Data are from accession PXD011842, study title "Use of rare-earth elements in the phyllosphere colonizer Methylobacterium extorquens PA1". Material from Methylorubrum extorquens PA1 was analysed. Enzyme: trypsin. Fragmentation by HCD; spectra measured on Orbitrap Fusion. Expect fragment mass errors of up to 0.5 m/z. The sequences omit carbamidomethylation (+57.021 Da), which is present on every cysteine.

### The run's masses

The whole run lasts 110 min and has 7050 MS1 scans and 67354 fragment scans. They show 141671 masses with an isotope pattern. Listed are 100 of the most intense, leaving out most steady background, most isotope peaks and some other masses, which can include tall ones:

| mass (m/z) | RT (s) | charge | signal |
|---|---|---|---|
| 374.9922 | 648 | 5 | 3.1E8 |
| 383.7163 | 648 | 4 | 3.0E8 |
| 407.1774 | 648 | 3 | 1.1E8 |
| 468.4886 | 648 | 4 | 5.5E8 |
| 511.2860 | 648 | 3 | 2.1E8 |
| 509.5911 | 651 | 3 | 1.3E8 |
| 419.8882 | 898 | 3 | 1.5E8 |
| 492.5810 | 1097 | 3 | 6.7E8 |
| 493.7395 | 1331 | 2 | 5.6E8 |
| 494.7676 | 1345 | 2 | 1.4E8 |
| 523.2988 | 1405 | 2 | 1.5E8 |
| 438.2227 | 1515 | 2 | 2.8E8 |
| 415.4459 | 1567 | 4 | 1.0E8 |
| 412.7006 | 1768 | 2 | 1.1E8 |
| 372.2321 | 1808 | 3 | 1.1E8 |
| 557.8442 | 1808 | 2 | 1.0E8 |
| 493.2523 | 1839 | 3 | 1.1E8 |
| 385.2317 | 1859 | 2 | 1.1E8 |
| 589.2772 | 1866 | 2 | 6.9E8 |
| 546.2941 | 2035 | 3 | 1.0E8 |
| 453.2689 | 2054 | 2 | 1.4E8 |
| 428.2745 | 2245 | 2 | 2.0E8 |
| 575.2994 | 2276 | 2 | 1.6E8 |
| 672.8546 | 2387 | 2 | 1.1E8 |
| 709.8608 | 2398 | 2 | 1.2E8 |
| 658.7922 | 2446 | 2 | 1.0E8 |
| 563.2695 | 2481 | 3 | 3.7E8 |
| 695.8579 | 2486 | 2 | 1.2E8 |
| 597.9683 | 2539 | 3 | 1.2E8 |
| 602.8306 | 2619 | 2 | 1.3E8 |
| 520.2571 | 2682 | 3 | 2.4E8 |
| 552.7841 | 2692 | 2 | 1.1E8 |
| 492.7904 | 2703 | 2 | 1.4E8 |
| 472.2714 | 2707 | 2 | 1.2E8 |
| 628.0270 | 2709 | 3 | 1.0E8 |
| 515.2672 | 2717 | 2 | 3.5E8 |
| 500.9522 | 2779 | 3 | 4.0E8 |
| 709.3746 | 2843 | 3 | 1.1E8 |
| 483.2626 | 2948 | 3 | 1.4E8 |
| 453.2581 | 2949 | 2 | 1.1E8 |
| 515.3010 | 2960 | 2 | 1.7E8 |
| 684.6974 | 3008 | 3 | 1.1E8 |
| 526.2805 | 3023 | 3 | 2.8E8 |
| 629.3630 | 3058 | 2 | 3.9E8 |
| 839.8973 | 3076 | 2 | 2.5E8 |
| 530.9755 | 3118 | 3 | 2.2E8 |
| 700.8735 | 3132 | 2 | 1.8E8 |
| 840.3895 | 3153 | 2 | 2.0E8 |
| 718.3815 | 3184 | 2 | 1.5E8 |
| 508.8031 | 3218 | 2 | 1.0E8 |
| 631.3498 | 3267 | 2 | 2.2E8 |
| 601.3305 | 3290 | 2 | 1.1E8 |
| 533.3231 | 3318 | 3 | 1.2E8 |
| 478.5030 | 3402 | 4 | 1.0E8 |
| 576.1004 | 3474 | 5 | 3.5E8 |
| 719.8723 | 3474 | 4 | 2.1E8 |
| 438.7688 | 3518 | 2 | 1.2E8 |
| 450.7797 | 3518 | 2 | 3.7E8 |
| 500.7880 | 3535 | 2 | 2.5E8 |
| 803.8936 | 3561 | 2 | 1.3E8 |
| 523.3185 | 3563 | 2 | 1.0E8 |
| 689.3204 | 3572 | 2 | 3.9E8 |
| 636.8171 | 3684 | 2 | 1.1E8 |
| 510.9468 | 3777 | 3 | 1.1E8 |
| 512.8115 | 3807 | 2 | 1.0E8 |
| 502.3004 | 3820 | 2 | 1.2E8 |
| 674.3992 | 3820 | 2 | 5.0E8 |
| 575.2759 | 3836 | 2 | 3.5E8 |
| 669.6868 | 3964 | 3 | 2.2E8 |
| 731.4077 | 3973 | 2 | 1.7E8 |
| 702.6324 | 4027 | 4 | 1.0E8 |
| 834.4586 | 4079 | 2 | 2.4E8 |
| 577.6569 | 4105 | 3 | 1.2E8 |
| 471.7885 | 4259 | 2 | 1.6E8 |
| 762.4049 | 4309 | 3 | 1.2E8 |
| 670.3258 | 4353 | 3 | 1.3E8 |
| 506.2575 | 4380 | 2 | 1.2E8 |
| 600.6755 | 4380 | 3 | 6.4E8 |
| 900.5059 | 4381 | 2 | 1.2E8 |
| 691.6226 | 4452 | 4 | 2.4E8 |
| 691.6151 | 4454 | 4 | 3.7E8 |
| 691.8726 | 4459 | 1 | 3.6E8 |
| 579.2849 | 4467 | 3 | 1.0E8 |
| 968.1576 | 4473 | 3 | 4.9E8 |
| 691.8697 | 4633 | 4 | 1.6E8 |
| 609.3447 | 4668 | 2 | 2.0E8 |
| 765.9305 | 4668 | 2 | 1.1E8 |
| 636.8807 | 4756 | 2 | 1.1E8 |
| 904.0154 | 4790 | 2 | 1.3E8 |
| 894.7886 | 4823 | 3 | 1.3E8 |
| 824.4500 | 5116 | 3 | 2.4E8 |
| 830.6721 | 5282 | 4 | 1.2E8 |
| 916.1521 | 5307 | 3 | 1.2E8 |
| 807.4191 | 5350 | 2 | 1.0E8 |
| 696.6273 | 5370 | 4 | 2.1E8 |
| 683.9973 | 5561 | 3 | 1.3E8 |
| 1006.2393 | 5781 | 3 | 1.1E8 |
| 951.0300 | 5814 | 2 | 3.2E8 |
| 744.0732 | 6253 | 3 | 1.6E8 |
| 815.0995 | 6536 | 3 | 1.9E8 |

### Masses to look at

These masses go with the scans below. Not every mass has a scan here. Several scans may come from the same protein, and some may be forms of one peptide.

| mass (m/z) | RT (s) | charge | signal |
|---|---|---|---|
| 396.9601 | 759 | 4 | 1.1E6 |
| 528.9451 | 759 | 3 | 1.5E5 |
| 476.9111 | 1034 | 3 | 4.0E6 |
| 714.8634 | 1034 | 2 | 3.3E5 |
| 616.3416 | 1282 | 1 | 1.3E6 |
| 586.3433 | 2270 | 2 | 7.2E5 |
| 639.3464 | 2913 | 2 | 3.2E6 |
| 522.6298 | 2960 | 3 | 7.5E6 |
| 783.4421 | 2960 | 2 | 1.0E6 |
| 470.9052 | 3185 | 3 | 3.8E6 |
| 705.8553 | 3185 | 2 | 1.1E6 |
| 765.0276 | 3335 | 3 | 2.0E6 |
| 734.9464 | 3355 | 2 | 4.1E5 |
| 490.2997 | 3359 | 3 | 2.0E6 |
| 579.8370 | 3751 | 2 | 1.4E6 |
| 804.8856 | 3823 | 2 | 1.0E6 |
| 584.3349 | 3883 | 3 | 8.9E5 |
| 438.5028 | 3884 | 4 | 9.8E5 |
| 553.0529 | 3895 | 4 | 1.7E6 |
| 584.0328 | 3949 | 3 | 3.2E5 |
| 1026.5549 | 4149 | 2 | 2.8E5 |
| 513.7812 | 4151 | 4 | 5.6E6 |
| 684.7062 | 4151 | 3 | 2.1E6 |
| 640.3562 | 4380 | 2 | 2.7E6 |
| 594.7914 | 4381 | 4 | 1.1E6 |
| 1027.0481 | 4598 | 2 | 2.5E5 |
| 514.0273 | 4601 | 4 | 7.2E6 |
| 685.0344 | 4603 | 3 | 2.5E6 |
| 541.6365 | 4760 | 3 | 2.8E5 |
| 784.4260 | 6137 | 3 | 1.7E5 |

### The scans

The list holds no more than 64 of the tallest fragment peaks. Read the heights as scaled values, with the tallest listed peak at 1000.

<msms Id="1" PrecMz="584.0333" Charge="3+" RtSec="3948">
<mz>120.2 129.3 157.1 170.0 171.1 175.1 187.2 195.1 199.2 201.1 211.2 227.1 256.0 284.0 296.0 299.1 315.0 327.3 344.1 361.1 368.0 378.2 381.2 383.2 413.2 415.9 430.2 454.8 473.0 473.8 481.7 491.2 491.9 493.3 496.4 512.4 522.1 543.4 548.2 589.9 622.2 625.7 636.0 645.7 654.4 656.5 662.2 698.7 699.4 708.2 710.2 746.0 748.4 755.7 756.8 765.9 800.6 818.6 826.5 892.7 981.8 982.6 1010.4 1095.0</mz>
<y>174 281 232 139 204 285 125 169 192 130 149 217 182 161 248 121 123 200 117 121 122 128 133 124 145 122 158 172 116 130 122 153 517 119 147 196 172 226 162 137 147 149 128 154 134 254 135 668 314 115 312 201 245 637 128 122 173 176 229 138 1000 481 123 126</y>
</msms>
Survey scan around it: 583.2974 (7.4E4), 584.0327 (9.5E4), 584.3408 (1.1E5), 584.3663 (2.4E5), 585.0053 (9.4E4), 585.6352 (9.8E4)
Peptide candidates:
- VGVVSTLLPGLKPATVAK	90%
From: Molybdopterin-binding protein (KEC54_06040, A0AAX3WHT1, Methylorubrum extorquens)
Explained peaks:
* 157.1 = b2
* 256.0 = b3
* 491.2 = y10^2
* 543.4 = b6
* 548.2 = y11^2
* 656.5 = b7
* 698.7 = y14^2
* 748.4 = y15^2
* 826.5 = y17^2
* 981.8 = y10

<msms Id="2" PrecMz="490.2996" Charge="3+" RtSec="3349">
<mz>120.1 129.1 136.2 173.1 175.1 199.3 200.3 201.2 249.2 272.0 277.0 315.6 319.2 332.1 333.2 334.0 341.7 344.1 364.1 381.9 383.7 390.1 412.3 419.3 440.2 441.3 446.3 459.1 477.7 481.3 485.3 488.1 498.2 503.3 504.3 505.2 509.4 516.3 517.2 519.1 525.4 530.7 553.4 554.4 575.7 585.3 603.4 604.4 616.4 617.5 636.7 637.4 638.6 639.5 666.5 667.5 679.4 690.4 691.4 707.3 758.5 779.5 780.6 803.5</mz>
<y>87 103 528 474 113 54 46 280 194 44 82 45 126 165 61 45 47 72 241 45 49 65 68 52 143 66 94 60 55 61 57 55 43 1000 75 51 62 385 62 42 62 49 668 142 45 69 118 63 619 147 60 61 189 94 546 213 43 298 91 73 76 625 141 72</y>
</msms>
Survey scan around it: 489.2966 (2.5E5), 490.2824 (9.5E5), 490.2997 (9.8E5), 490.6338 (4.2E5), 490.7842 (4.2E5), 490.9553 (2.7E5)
Peptide candidates:
- RGLILILSSPSGAGK	99%
From: Guanylate kinase (gmk, A0A1S1P5K1, Methylorubrum extorquens)
Explained peaks:
* 129.1 = a1 or y1-18
* 332.1 = y4
* 419.3 = y5
* 440.2 = b4
* 498.2 = y6-18
* 516.3 = y6
* 517.2 = y6+i
* 553.4 = b5
* 554.4 = b5+i
* 603.4 = y7
* 604.4 = y7+i
* 666.5 = b6
* 667.5 = b6+i
* 690.4 = y8
* 691.4 = y8+i
* 779.5 = b7
* 780.6 = b7+i
* 803.5 = y9

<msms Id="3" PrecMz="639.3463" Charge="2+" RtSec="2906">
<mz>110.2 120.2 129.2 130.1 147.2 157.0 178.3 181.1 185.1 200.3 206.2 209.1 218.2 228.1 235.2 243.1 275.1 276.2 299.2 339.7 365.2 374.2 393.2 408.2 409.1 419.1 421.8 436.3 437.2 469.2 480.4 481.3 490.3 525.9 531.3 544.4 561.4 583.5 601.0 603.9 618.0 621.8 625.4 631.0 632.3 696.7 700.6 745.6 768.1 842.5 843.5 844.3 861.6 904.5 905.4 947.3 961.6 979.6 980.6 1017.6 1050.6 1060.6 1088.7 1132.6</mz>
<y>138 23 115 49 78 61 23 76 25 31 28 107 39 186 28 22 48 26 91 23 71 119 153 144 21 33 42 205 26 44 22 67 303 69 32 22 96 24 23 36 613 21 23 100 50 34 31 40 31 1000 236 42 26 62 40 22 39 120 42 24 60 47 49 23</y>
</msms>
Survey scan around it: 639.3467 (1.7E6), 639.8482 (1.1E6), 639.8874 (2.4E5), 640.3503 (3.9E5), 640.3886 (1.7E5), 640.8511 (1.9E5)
Peptide candidates: unidentified

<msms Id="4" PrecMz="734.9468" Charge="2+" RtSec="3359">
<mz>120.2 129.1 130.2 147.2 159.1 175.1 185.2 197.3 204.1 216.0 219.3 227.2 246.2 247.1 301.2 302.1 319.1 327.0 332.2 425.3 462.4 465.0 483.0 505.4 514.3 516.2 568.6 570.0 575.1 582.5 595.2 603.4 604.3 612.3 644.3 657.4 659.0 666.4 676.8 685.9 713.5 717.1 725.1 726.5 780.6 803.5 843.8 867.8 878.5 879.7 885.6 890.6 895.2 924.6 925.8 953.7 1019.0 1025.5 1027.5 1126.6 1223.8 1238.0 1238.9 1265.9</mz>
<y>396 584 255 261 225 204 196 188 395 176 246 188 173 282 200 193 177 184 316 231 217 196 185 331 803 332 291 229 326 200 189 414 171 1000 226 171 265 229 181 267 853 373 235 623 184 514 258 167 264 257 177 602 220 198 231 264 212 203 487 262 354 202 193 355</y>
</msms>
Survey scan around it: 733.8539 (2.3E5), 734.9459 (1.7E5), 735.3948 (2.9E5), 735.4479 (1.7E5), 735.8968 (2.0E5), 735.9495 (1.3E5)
The same neutral mass as scan 2, at another charge and at about the same time. The peaks in common include that scan's b6, y4, y6, y7 and y9.
Peptide candidates:
- RGLILILSSPSGAGK	99%
From: Guanylate kinase (gmk, A0A1S1P5K1, Methylorubrum extorquens)
Explained peaks:
* 129.1 = a1
* 147.2 = y1
* 197.3 = b2-17
* 204.1 = y2
* 327.0 = b3
* 332.2 = y4
* 516.2 = y6
* 603.4 = y7
* 604.3 = y7+i
* 666.4 = b6
* 803.5 = y9
* 953.7 = b9
* 1265.9 = b13

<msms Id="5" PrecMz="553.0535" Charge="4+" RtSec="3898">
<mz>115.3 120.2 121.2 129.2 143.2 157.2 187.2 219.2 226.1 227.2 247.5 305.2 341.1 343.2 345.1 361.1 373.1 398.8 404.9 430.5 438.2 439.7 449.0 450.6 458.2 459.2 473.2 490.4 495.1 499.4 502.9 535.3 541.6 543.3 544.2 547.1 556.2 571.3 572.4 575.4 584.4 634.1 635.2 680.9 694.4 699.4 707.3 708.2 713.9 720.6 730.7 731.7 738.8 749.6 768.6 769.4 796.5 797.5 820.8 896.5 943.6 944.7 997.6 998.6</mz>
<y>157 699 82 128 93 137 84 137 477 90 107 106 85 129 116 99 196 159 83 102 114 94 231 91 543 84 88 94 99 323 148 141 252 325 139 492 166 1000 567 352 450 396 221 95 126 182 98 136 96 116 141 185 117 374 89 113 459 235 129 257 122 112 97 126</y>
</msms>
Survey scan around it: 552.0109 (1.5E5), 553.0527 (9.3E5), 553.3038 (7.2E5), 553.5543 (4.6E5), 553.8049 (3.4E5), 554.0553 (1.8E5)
Peptide candidates:
- RSTILPQFVGITFGVHN[Deamidated]GHK	95%
From: Small ribosomal subunit protein uS19 (rpsS, A9W4Q5, Methylorubrum extorquens)
Explained peaks:
* 120.2 = immonium F
* 129.2 = a1 or y1-18
* 226.1 = b2-18
* 341.1 = y3
* 345.1 = b3
* 398.8 = b7^2
* 438.2 = y4-18
* 449.0 = y8^2
* 458.2 = b4
* 459.2 = b4+i
* 499.4 = y9^2
* 547.1 = y15^3
* 556.2 = y10^2
* 571.3 = b5
* 575.4 = y5-18 or y11-18^2
* 584.4 = y11^2
* 634.1 = y12^2
* 707.3 = y13^2
* 749.6 = y7
* 796.5 = b7
* 797.5 = b7+i
* 896.5 = y8
* 943.6 = b8
* 997.6 = y9

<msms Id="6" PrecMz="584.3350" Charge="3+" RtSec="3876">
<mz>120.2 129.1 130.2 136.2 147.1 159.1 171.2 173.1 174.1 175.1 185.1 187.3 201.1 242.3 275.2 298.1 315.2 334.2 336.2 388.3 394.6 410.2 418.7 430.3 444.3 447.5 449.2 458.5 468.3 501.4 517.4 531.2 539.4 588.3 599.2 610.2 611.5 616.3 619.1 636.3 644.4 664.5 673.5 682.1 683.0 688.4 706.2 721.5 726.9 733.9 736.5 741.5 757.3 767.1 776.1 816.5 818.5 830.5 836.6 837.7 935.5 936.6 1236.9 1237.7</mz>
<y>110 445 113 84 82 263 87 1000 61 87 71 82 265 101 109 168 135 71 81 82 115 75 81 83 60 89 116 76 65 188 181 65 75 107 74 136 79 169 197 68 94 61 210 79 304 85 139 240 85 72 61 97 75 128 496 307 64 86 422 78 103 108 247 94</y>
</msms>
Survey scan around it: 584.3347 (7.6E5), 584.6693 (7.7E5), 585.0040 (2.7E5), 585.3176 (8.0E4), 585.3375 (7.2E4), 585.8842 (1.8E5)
Peptide candidates:
- SLWKGPFVDGYLLKK	99%
From: Small ribosomal subunit protein uS19 (rpsS, A9W4Q5, Methylorubrum extorquens)
Explained peaks:
* 120.2 = immonium F
* 129.1 = y1-18
* 136.2 = immonium Y
* 147.1 = y1
* 159.1 = immonium W
* 173.1 = a2
* 201.1 = b2
* 275.2 = y2
* 388.3 = y3
* 418.7 = y7^2
* 458.5 = b8^2
* 468.3 = y8^2
* 501.4 = y4
* 619.1 = y11^2
* 664.5 = y5
* 673.5 = b12-18^2
* 683.0 = y12^2
* 721.5 = y6
* 767.1 = y13-18^2
* 776.1 = y13^2
* 816.5 = b7
* 818.5 = y7-18
* 836.6 = y7
* 837.7 = y7+i
* 935.5 = y8
* 1236.9 = y11
* 1237.7 = y11+i

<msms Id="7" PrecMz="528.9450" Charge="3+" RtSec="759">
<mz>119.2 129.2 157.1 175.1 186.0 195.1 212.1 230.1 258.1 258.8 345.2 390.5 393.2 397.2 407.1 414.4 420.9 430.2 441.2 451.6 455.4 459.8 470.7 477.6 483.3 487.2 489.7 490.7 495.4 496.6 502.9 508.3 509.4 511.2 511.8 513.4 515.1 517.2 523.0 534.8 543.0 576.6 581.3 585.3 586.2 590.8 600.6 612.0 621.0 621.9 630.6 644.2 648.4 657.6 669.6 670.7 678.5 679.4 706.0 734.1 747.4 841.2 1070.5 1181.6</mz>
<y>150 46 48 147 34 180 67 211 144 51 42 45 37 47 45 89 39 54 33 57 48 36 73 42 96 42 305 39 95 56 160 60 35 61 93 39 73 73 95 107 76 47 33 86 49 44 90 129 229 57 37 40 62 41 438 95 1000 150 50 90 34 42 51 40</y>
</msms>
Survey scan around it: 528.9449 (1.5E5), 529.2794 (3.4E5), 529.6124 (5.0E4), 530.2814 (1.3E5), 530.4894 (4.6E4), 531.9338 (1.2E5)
Peptide candidates:
- TQDATQGRPDIARR	99%
From: Guanylate kinase (gmk, A0A1S1P5K1, Methylorubrum extorquens)
Explained peaks:
* 175.1 = y1
* 212.1 = b2-18
* 230.1 = b2
* 258.1 = y4^2
* 345.2 = b3
* 414.4 = y11^3
* 470.7 = y8^2
* 489.7 = y13-18^3 or y13-17^3
* 495.4 = y13^3
* 517.2 = b5
* 523.0 = precursor-18^3
* 534.8 = y9^2
* 585.3 = y10^2
* 612.0 = y11-18^2
* 621.0 = y11^2
* 669.6 = y12-18^2
* 678.5 = y12^2
* 706.0 = b13^2
* 1070.5 = b10

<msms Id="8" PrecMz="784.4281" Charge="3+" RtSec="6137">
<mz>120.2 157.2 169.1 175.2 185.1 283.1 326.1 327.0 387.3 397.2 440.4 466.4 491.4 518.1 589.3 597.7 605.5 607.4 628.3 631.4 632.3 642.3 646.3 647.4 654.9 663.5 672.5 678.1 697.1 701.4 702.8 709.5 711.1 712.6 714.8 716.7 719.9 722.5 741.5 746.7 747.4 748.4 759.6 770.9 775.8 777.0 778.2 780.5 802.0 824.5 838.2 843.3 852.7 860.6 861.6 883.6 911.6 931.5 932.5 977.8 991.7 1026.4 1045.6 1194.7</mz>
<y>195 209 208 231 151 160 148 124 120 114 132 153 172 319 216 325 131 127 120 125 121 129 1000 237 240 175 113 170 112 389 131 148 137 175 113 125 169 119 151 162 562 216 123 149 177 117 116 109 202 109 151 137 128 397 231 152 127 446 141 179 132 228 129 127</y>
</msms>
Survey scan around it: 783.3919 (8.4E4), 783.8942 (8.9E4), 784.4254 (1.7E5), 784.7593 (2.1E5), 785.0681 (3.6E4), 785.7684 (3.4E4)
Peptide candidates:
- DKAPAFAPIDPALIALTGAVEDR	99%
From: Holliday junction branch migration complex subunit RuvA (ruvA, A9W1B3, Methylorubrum extorquens)
Explained peaks:
* 120.2 = immonium F
* 157.2 = y1-18
* 175.2 = y1
* 466.4 = y9^2 or b5-17
* 518.1 = y4
* 589.3 = y5
* 597.7 = b12^2
* 628.3 = y6-18
* 646.3 = y6
* 647.4 = y6+i
* 663.5 = y13^2
* 701.4 = b7
* 711.1 = b14^2
* 746.7 = b15^2
* 747.4 = y7
* 748.4 = y7+i
* 780.5 = b8-18
* 860.6 = y8
* 911.6 = b9
* 931.5 = y9
* 932.5 = y9+i
* 1026.4 = b10
* 1194.7 = b12

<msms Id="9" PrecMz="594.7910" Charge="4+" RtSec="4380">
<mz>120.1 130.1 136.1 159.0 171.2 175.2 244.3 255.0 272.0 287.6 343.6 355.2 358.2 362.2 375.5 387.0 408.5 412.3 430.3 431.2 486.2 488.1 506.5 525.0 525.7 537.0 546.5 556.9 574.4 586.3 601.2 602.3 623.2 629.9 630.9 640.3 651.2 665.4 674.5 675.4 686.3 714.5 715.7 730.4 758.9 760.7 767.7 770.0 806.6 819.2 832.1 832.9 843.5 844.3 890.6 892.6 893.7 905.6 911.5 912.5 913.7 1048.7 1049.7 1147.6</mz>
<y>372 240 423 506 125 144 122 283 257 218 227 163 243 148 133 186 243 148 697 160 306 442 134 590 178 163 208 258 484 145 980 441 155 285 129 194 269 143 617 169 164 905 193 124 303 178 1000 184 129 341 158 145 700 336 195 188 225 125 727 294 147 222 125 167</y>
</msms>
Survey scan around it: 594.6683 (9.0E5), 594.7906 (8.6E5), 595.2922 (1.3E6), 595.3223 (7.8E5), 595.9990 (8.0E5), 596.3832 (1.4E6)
Peptide candidates:
- TRDDLLEWAEVHGNFYGTPR	99%
From: Guanylate kinase (gmk, A0A1S1P5K1, Methylorubrum extorquens)
Explained peaks:
* 120.1 = immonium F
* 136.1 = immonium Y
* 159.0 = immonium W
* 175.2 = y1
* 272.0 = y2
* 355.2 = b3-18 or y3-18
* 412.3 = y4-18
* 430.3 = y4
* 431.2 = y4+i
* 488.1 = b4
* 525.0 = y9^2
* 546.5 = b14^3
* 574.4 = y10^2
* 601.2 = b5
* 602.3 = b5+i
* 674.5 = y12^2
* 714.5 = b6
* 767.7 = y13^2
* 819.2 = b14^2
* 832.1 = y14^2
* 843.5 = b7
* 844.3 = b7+i
* 892.6 = b15^2
* 911.5 = y8
* 912.5 = y8+i
* 1048.7 = y9
* 1049.7 = y9+i
* 1147.6 = y10

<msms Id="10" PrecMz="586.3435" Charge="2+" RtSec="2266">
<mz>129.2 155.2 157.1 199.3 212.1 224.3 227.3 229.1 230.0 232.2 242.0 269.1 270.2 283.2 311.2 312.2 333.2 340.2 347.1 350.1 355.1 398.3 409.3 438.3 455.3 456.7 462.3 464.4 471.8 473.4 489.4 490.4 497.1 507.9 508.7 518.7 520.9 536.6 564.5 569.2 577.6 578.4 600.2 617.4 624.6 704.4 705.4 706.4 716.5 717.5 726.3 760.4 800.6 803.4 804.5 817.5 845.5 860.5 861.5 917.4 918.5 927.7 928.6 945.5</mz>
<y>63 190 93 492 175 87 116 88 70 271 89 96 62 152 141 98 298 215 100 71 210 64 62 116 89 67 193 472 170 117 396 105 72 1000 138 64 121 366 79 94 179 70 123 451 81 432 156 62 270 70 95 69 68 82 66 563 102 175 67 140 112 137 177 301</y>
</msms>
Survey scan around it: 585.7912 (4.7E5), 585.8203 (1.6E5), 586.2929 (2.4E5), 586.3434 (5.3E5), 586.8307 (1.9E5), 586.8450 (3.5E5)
Peptide candidates:
- LLQTVQGVGTR	99%
From: Holliday junction branch migration complex subunit RuvA (ruvA, A9W1B3, Methylorubrum extorquens)
Explained peaks:
* 157.1 = y1-18
* 199.3 = a2
* 227.3 = b2
* 333.2 = y3
* 355.1 = b3
* 409.3 = y8^2
* 438.3 = b4-18
* 464.4 = y9-18^2
* 473.4 = y9^2
* 489.4 = y5
* 490.4 = y5+i
* 577.6 = precursor-18^2
* 617.4 = y6
* 716.5 = y7
* 717.5 = y7+i
* 817.5 = y8
* 945.5 = y9

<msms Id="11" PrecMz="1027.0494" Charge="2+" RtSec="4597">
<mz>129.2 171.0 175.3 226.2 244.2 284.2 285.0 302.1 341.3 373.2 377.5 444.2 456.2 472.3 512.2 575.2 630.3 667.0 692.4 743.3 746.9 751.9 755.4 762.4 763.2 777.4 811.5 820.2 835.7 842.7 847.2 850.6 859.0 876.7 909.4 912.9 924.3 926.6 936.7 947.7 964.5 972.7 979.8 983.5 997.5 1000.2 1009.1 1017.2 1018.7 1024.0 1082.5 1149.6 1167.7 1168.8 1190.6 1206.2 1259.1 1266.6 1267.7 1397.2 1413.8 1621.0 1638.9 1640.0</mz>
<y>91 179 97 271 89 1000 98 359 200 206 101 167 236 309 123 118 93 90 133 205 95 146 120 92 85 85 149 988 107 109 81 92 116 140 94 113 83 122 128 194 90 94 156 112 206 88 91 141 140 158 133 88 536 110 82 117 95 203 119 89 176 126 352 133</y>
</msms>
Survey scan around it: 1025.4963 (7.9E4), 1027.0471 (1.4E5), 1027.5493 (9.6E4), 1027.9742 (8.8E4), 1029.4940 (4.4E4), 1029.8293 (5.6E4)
Relative to scan 5, this peptide measures about 156.10 Da lighter. Recurring here: scan 5's y3 and y9. Shifted by that mass: scan 5's b4 to 302.1 (b3 here).
Peptide candidates:
- STILPQFVGITFGVHN[Deamidated]GHK	65%
From: Small ribosomal subunit protein uS19 (rpsS, A9W4Q5, Methylorubrum extorquens), if the peptide is right
Explained peaks:
* 129.2 = y1-18
* 171.0 = b2-18
* 284.2 = y2
* 302.1 = b3
* 341.3 = y3
* 456.2 = y4
* 512.2 = b5
* 692.4 = y6
* 820.2 = y15^2
* 876.7 = y16^2 or b17-18^2
* 926.6 = b9-17
* 983.5 = y18^2
* 997.5 = y9
* 1149.6 = y11-18
* 1167.7 = y11
* 1168.8 = y11+i
* 1266.6 = y12
* 1267.7 = y12+i
* 1413.8 = y13
* 1638.9 = y15
* 1640.0 = y15+i

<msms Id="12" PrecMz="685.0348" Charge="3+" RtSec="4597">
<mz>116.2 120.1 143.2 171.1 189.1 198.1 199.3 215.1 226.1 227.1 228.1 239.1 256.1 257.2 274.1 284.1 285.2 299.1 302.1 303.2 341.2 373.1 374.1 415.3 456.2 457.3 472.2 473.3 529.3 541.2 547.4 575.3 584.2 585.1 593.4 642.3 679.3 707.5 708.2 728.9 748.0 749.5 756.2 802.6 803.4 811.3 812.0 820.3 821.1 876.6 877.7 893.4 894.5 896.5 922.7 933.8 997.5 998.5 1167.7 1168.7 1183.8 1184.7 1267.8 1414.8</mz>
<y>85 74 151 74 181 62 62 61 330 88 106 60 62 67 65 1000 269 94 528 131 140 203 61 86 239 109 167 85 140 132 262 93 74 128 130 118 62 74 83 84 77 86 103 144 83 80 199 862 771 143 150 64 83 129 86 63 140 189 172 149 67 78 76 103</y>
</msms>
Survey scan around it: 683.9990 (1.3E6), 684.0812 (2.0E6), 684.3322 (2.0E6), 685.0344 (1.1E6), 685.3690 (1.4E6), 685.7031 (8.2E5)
Compared with scan 5, this peptide measures about 156.10 Da lighter. The peaks in common include that scan's y3, y7, y8, y9, y11^2 and y13^2. Moved by the same mass: that scan's b3 to 189.1 (b2 here), b4 to 302.1 (b3 here), b5 to 415.3 (b4 here).
Peptide candidates:
- STILPQFVGITFGVHN[Deamidated]GHK	95%
From: Small ribosomal subunit protein uS19 (rpsS, A9W4Q5, Methylorubrum extorquens)
Explained peaks:
* 120.1 = immonium F
* 189.1 = b2
* 274.1 = a3
* 284.1 = y2
* 302.1 = b3
* 341.2 = y3
* 415.3 = b4
* 456.2 = y4
* 472.2 = b9^2 or y13^3
* 575.3 = y5-18 or y11-18^2
* 584.2 = y11^2
* 593.4 = y5
* 679.3 = precursor-18^3
* 707.5 = y13^2
* 749.5 = y7
* 820.3 = y15^2
* 876.6 = y16^2 or b17-18^2
* 896.5 = y8
* 997.5 = y9
* 1167.7 = y11
* 1168.7 = y11+i

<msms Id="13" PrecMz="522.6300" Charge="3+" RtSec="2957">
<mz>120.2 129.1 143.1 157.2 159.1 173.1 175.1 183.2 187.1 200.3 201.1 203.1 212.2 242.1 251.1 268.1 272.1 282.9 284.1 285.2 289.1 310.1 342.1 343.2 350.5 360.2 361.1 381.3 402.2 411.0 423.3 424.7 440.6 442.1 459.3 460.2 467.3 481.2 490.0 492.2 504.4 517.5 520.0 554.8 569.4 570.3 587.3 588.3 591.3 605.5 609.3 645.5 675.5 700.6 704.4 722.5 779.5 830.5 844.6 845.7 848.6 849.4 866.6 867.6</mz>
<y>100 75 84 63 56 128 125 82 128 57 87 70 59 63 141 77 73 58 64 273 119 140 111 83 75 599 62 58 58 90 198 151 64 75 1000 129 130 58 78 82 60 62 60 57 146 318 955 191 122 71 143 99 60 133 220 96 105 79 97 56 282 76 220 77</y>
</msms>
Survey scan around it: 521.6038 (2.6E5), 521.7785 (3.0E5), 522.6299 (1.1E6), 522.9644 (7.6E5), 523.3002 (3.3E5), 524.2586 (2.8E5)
Peptide candidates:
- TAHLVSIGSLQVANR	99%
From: Putative peptidase (KEC54_08320, A0A1P8QWQ3, Methylorubrum extorquens)
Explained peaks:
* 173.1 = b2
* 175.1 = y1
* 212.2 = b4^2
* 272.1 = y2-17
* 289.1 = y2
* 310.1 = b3
* 360.2 = y3
* 361.1 = y3+i
* 423.3 = b4
* 424.7 = b9-18^2
* 459.3 = y4
* 460.2 = y4+i
* 504.4 = b5-18
* 569.4 = y5-18
* 570.3 = y5-17
* 587.3 = y5
* 588.3 = y5+i
* 591.3 = b6-18
* 609.3 = b6
* 704.4 = b7-18
* 722.5 = b7
* 779.5 = b8
* 844.6 = y8
* 845.7 = y8+i
* 866.6 = b9
* 867.6 = b9+i

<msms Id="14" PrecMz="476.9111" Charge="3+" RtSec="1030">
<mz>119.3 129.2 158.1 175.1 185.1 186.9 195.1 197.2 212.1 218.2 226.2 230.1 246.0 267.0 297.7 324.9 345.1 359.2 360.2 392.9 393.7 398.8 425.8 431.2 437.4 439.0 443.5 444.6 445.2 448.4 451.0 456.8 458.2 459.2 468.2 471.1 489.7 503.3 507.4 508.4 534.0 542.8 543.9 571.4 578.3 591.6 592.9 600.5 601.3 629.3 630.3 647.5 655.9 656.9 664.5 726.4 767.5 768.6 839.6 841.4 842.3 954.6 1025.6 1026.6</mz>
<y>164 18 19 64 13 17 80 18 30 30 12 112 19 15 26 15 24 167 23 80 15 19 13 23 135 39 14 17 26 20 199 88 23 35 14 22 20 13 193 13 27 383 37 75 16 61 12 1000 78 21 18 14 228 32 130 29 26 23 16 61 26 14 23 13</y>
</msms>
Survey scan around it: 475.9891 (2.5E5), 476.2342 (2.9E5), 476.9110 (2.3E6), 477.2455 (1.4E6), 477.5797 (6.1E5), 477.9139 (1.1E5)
Relative to scan 7, this peptide measures about 156.10 Da lighter. Recurring here: scan 7's b2, b3 and y1. Moved by the same mass, divided by the ion's charge: scan 7's y8^2 to 392.9 (y7^2 here), y9^2 to 456.8 (y8^2 here), y10^2 to 507.4 (y9^2 here), y11^2 to 542.8 (y10^2 here), y12^2 to 600.5 (y11^2 here).
Peptide candidates:
- TQDATQGRPDIAR	99%
From: Guanylate kinase (gmk, A0A1S1P5K1, Methylorubrum extorquens)
Explained peaks:
* 175.1 = y1
* 212.1 = b2-18
* 230.1 = b2
* 345.1 = b3
* 359.2 = y3
* 360.2 = y3+i
* 392.9 = y7^2
* 437.4 = y12-18^3
* 456.8 = y8^2
* 471.1 = precursor-18^3
* 507.4 = y9^2
* 542.8 = y10^2
* 571.4 = y5
* 600.5 = y11^2
* 664.5 = y12^2
* 767.5 = y7-17
* 841.4 = b8-17
* 842.3 = b8-17+i

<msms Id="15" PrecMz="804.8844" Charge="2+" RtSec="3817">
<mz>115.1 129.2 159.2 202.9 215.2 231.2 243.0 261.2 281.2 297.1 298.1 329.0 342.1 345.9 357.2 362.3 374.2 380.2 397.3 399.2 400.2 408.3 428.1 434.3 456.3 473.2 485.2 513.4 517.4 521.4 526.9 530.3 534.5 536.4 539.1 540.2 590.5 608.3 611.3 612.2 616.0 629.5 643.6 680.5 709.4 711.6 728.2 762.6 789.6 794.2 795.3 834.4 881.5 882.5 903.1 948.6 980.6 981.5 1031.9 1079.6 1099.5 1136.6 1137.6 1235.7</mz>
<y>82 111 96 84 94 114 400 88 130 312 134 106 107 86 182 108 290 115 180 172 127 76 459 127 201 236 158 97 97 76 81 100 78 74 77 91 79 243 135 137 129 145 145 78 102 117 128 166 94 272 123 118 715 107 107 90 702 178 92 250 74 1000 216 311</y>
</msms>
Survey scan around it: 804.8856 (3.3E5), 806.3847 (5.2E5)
Peptide candidates:
- GGQMVGVVSWSSGAMR	99%
From: Putative peptidase (KEC54_08320, A0A1P8QWQ3, Methylorubrum extorquens)
Explained peaks:
* 115.1 = b2
* 159.2 = immonium W
* 215.2 = a3
* 243.0 = b3
* 357.2 = b4-17
* 374.2 = b4
* 434.3 = y4
* 456.3 = b5-17
* 473.2 = b5
* 513.4 = b6-17
* 521.4 = y5
* 530.3 = b6
* 540.2 = y10^2
* 590.5 = y6-18
* 608.3 = y6
* 611.3 = b7-18
* 612.2 = b7-17
* 629.5 = b7
* 794.2 = y7
* 795.3 = y7+i
* 881.5 = y8
* 882.5 = y8+i
* 980.6 = y9
* 981.5 = y9+i
* 1079.6 = y10
* 1136.6 = y11
* 1137.6 = y11+i
* 1235.7 = y12

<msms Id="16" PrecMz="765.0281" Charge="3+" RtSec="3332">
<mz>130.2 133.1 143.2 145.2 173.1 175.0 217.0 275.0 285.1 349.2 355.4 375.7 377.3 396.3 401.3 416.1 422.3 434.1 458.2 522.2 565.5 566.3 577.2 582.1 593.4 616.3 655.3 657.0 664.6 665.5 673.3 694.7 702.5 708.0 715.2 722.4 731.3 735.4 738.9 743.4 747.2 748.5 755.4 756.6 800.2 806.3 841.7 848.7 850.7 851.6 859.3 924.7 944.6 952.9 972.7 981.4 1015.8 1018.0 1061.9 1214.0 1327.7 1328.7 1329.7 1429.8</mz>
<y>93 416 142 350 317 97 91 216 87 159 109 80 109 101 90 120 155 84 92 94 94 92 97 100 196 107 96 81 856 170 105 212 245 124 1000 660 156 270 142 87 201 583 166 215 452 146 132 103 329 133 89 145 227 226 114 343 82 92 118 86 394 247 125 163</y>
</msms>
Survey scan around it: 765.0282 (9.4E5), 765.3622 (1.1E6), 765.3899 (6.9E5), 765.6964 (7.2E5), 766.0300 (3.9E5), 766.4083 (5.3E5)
Peptide candidates:
- TACGGFTAVTPTGEHASWISSR	99%
From: Putative peptidase (KEC54_08320, A0A1P8QWQ3, Methylorubrum extorquens)
Explained peaks:
* 145.2 = a2
* 173.1 = b2
* 175.0 = y1
* 349.2 = y3
* 565.5 = y10^2
* 664.6 = y12^2
* 708.0 = y20^3
* 715.2 = y13^2
* 735.4 = y6
* 800.2 = y15^2
* 806.3 = y7
* 850.7 = y16^2
* 952.9 = y18^2
* 981.4 = y19^2
* 1327.7 = y12
* 1328.7 = y12+i

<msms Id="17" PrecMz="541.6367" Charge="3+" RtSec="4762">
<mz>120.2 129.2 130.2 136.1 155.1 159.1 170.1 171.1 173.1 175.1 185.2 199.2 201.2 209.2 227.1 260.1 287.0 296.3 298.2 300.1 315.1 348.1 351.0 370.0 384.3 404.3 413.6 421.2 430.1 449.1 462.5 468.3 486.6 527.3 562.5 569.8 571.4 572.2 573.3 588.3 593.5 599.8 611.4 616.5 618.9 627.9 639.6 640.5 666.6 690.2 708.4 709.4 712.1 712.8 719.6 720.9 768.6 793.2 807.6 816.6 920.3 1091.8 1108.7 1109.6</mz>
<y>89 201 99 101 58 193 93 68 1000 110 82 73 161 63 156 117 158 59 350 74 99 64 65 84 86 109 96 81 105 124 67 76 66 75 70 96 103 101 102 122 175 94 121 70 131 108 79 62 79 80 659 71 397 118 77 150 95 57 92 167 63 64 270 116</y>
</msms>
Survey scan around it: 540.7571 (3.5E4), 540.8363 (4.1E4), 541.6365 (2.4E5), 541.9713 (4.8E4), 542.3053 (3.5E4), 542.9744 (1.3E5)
Against scan 6, the neutral mass is about 128.09 Da lighter. Shared peaks include scan 6's b2 and b7. Moved by the same mass, divided by the ion's charge: scan 6's y3 to 260.1 (y2 here), y6 to 593.5 (y5 here), y7 to 708.4 (y6 here), y8 to 807.6 (y7 here), y8^2 to 404.3 (y7^2 here).
Peptide candidates:
- SLWKGPFVDGYLLK	99%
From: Small ribosomal subunit protein uS19 (rpsS, A9W4Q5, Methylorubrum extorquens)
Explained peaks:
* 120.2 = immonium F
* 129.2 = y1-18
* 136.1 = immonium Y
* 159.1 = immonium W
* 173.1 = a2
* 201.2 = b2
* 260.1 = y2
* 287.0 = b5^2
* 404.3 = y7^2
* 593.5 = y5
* 618.9 = y11^2
* 708.4 = y6
* 709.4 = y6+i
* 712.1 = y12^2
* 768.6 = y13^2
* 807.6 = y7
* 816.6 = b7
* 1108.7 = y10
* 1109.6 = y10+i

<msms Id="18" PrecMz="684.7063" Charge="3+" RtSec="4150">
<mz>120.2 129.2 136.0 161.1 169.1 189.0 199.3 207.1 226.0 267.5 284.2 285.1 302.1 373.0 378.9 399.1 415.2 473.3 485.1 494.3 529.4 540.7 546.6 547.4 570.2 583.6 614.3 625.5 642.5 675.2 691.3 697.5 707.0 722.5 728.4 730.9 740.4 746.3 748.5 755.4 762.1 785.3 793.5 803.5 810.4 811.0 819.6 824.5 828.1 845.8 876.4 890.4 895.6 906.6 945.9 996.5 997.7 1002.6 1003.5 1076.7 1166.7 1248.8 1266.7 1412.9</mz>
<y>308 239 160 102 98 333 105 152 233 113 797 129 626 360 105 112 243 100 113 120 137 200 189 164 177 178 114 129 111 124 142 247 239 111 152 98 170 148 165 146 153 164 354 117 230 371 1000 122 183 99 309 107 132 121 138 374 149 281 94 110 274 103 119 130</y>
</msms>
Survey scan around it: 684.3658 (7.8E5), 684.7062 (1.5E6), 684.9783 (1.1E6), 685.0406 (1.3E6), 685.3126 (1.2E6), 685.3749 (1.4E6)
Relative to scan 12, this peptide measures about 0.99 Da lighter. Recurring here: scan 12's b2, b3, b4, y2 and y13^2.
Peptide candidates:
- STILPQFVGITFGVHNGHK	99%
From: Small ribosomal subunit protein uS19 (rpsS, A9W4Q5, Methylorubrum extorquens)
Explained peaks:
* 120.2 = immonium F
* 129.2 = y1-18
* 161.1 = a2
* 189.0 = b2
* 284.2 = y2
* 302.1 = b3
* 415.2 = b4
* 494.3 = b5-18
* 691.3 = y6
* 707.0 = y13^2
* 730.9 = b14^2
* 748.5 = y7
* 819.6 = y15^2
* 876.4 = y16^2
* 895.6 = y8
* 996.5 = y9
* 997.7 = y9+i
* 1166.7 = y11
* 1412.9 = y13

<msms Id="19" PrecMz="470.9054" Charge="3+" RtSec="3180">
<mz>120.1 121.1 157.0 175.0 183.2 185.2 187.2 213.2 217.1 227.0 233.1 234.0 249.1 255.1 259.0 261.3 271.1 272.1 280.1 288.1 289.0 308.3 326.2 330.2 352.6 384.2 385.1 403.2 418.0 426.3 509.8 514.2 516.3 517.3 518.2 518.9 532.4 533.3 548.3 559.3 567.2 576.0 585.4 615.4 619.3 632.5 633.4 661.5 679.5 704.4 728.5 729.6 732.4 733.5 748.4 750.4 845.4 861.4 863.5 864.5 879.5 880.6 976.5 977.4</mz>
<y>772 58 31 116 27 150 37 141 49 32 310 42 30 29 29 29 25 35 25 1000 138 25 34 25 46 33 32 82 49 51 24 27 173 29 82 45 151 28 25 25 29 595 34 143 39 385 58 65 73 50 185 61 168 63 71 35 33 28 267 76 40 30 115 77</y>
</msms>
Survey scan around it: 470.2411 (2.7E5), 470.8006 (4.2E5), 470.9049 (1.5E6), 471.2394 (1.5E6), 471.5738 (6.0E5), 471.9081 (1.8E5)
Peptide candidates:
- FIDREAFEDLR	99%
From: Guanylate kinase (gmk, A0A1S1P5K1, Methylorubrum extorquens)
Explained peaks:
* 120.1 = immonium F
* 175.0 = y1
* 233.1 = a2
* 261.3 = b2
* 288.1 = y2
* 403.2 = y3
* 518.2 = y8^2
* 532.4 = y4 or b4
* 576.0 = y9^2
* 632.5 = y10^2
* 679.5 = y5
* 732.4 = b6
* 733.5 = b6+i
* 750.4 = y6

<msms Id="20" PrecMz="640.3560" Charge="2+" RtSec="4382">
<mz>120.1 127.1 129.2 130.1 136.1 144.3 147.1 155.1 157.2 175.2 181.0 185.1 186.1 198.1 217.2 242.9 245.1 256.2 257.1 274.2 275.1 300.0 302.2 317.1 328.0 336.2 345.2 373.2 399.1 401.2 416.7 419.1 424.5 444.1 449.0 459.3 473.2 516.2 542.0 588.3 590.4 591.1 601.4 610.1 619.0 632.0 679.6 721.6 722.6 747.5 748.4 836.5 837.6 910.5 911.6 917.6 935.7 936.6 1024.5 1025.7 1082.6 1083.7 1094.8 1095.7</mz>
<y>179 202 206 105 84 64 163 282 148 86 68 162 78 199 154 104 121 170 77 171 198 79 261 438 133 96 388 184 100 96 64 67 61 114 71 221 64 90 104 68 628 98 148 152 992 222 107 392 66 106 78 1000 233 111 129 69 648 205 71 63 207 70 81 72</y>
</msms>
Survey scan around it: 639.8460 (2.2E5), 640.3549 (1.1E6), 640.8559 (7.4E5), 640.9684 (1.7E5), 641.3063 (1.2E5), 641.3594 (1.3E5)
Relative to scan 6, this peptide measures about 471.29 Da lighter. Shared peaks include scan 6's y1, y2, y6, y7, y7^2 and y8. Shifted by that mass: scan 6's b7 to 345.2 (b3 here).
Peptide candidates:
- [Carbamyl]-GPFVDGYLLKK	80%
From: Small ribosomal subunit protein uS19 (rpsS, A9W4Q5, Methylorubrum extorquens), if the peptide is right
Explained peaks:
* 120.1 = immonium F
* 136.1 = immonium Y
* 147.1 = y1
* 181.0 = b2-17
* 198.1 = b2
* 275.1 = y2
* 317.1 = a3
* 345.2 = b3
* 419.1 = y7^2
* 444.1 = b4
* 542.0 = y9^2
* 588.3 = a6
* 590.4 = y10^2
* 721.6 = y6
* 722.6 = y6+i
* 836.5 = y7
* 837.6 = y7+i
* 917.6 = y8-18
* 935.7 = y8
* 936.6 = y8+i
* 1082.6 = y9
* 1083.7 = y9+i

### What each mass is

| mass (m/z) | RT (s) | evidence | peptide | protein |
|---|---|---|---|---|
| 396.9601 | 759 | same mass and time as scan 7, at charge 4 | TQDATQGRPDIARR | gmk |
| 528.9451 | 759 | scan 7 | TQDATQGRPDIARR | gmk |
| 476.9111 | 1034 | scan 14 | TQDATQGRPDIAR | gmk |
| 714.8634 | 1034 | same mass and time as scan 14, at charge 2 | TQDATQGRPDIAR | gmk |
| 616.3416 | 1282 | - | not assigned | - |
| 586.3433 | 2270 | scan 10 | LLQTVQGVGTR | ruvA |
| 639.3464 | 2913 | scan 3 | not assigned | - |
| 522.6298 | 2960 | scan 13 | TAHLVSIGSLQVANR | Putative peptidase (A0A1P8QWQ3) |
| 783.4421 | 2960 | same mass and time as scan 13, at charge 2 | TAHLVSIGSLQVANR | Putative peptidase (A0A1P8QWQ3) |
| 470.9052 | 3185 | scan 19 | FIDREAFEDLR | gmk |
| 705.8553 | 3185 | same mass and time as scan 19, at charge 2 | FIDREAFEDLR | gmk |
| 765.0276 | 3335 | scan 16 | TACGGFTAVTPTGEHASWISSR | Putative peptidase (A0A1P8QWQ3) |
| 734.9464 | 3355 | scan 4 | RGLILILSSPSGAGK | gmk |
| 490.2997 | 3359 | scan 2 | RGLILILSSPSGAGK | gmk |
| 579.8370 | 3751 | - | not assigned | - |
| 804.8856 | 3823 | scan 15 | GGQMVGVVSWSSGAMR | Putative peptidase (A0A1P8QWQ3) |
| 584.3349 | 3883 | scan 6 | SLWKGPFVDGYLLKK | rpsS |
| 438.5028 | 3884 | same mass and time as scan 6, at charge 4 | SLWKGPFVDGYLLKK | rpsS |
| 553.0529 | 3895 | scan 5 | RSTILPQFVGITFGVHN[Deamidated]GHK | rpsS |
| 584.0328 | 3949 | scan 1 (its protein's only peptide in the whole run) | VGVVSTLLPGLKPATVAK | Molybdopterin-binding protein (A0AAX3WHT1) (rests on one peptide) |
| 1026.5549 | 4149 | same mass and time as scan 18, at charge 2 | STILPQFVGITFGVHNGHK | rpsS |
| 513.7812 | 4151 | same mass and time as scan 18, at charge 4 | STILPQFVGITFGVHNGHK | rpsS |
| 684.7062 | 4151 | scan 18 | STILPQFVGITFGVHNGHK | rpsS |
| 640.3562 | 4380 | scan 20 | [Carbamyl]-GPFVDGYLLKK (uncertain) | rpsS, if the peptide is right |
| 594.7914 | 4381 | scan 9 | TRDDLLEWAEVHGNFYGTPR | gmk |
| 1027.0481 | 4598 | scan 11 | STILPQFVGITFGVHN[Deamidated]GHK (uncertain) | rpsS, if the peptide is right |
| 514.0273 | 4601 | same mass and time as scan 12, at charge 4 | STILPQFVGITFGVHN[Deamidated]GHK | rpsS |
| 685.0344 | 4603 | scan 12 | STILPQFVGITFGVHN[Deamidated]GHK | rpsS |
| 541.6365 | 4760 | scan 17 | SLWKGPFVDGYLLK | rpsS |
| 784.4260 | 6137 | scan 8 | DKAPAFAPIDPALIALTGAVEDR | ruvA |

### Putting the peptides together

- Scans 2, 4, 7, 9, 14 and 19: 5 peptides of Guanylate kinase (gmk, A0A1S1P5K1, Methylorubrum extorquens). These scans cover residues 2-29 and 67-97 of its 223 residues.
- Scans 5, 6, 12, 17 and 18: 4 peptides of Small ribosomal subunit protein uS19 (rpsS, A9W4Q5, Methylorubrum extorquens). These scans cover residues 4-18 and 37-56 of its 92 residues. Scans 11 and 20 may belong here too.
- Scans 8 and 10: 2 peptides of Holliday junction branch migration complex subunit RuvA (ruvA, A9W1B3, Methylorubrum extorquens). These scans cover residues 74-84 and 130-152 of its 208 residues.
- Scans 13, 15 and 16: 3 peptides of Putative peptidase (KEC54_08320, A0A1P8QWQ3, Methylorubrum extorquens). These scans cover residues 164-178, 208-223 and 230-251 of its 282 residues.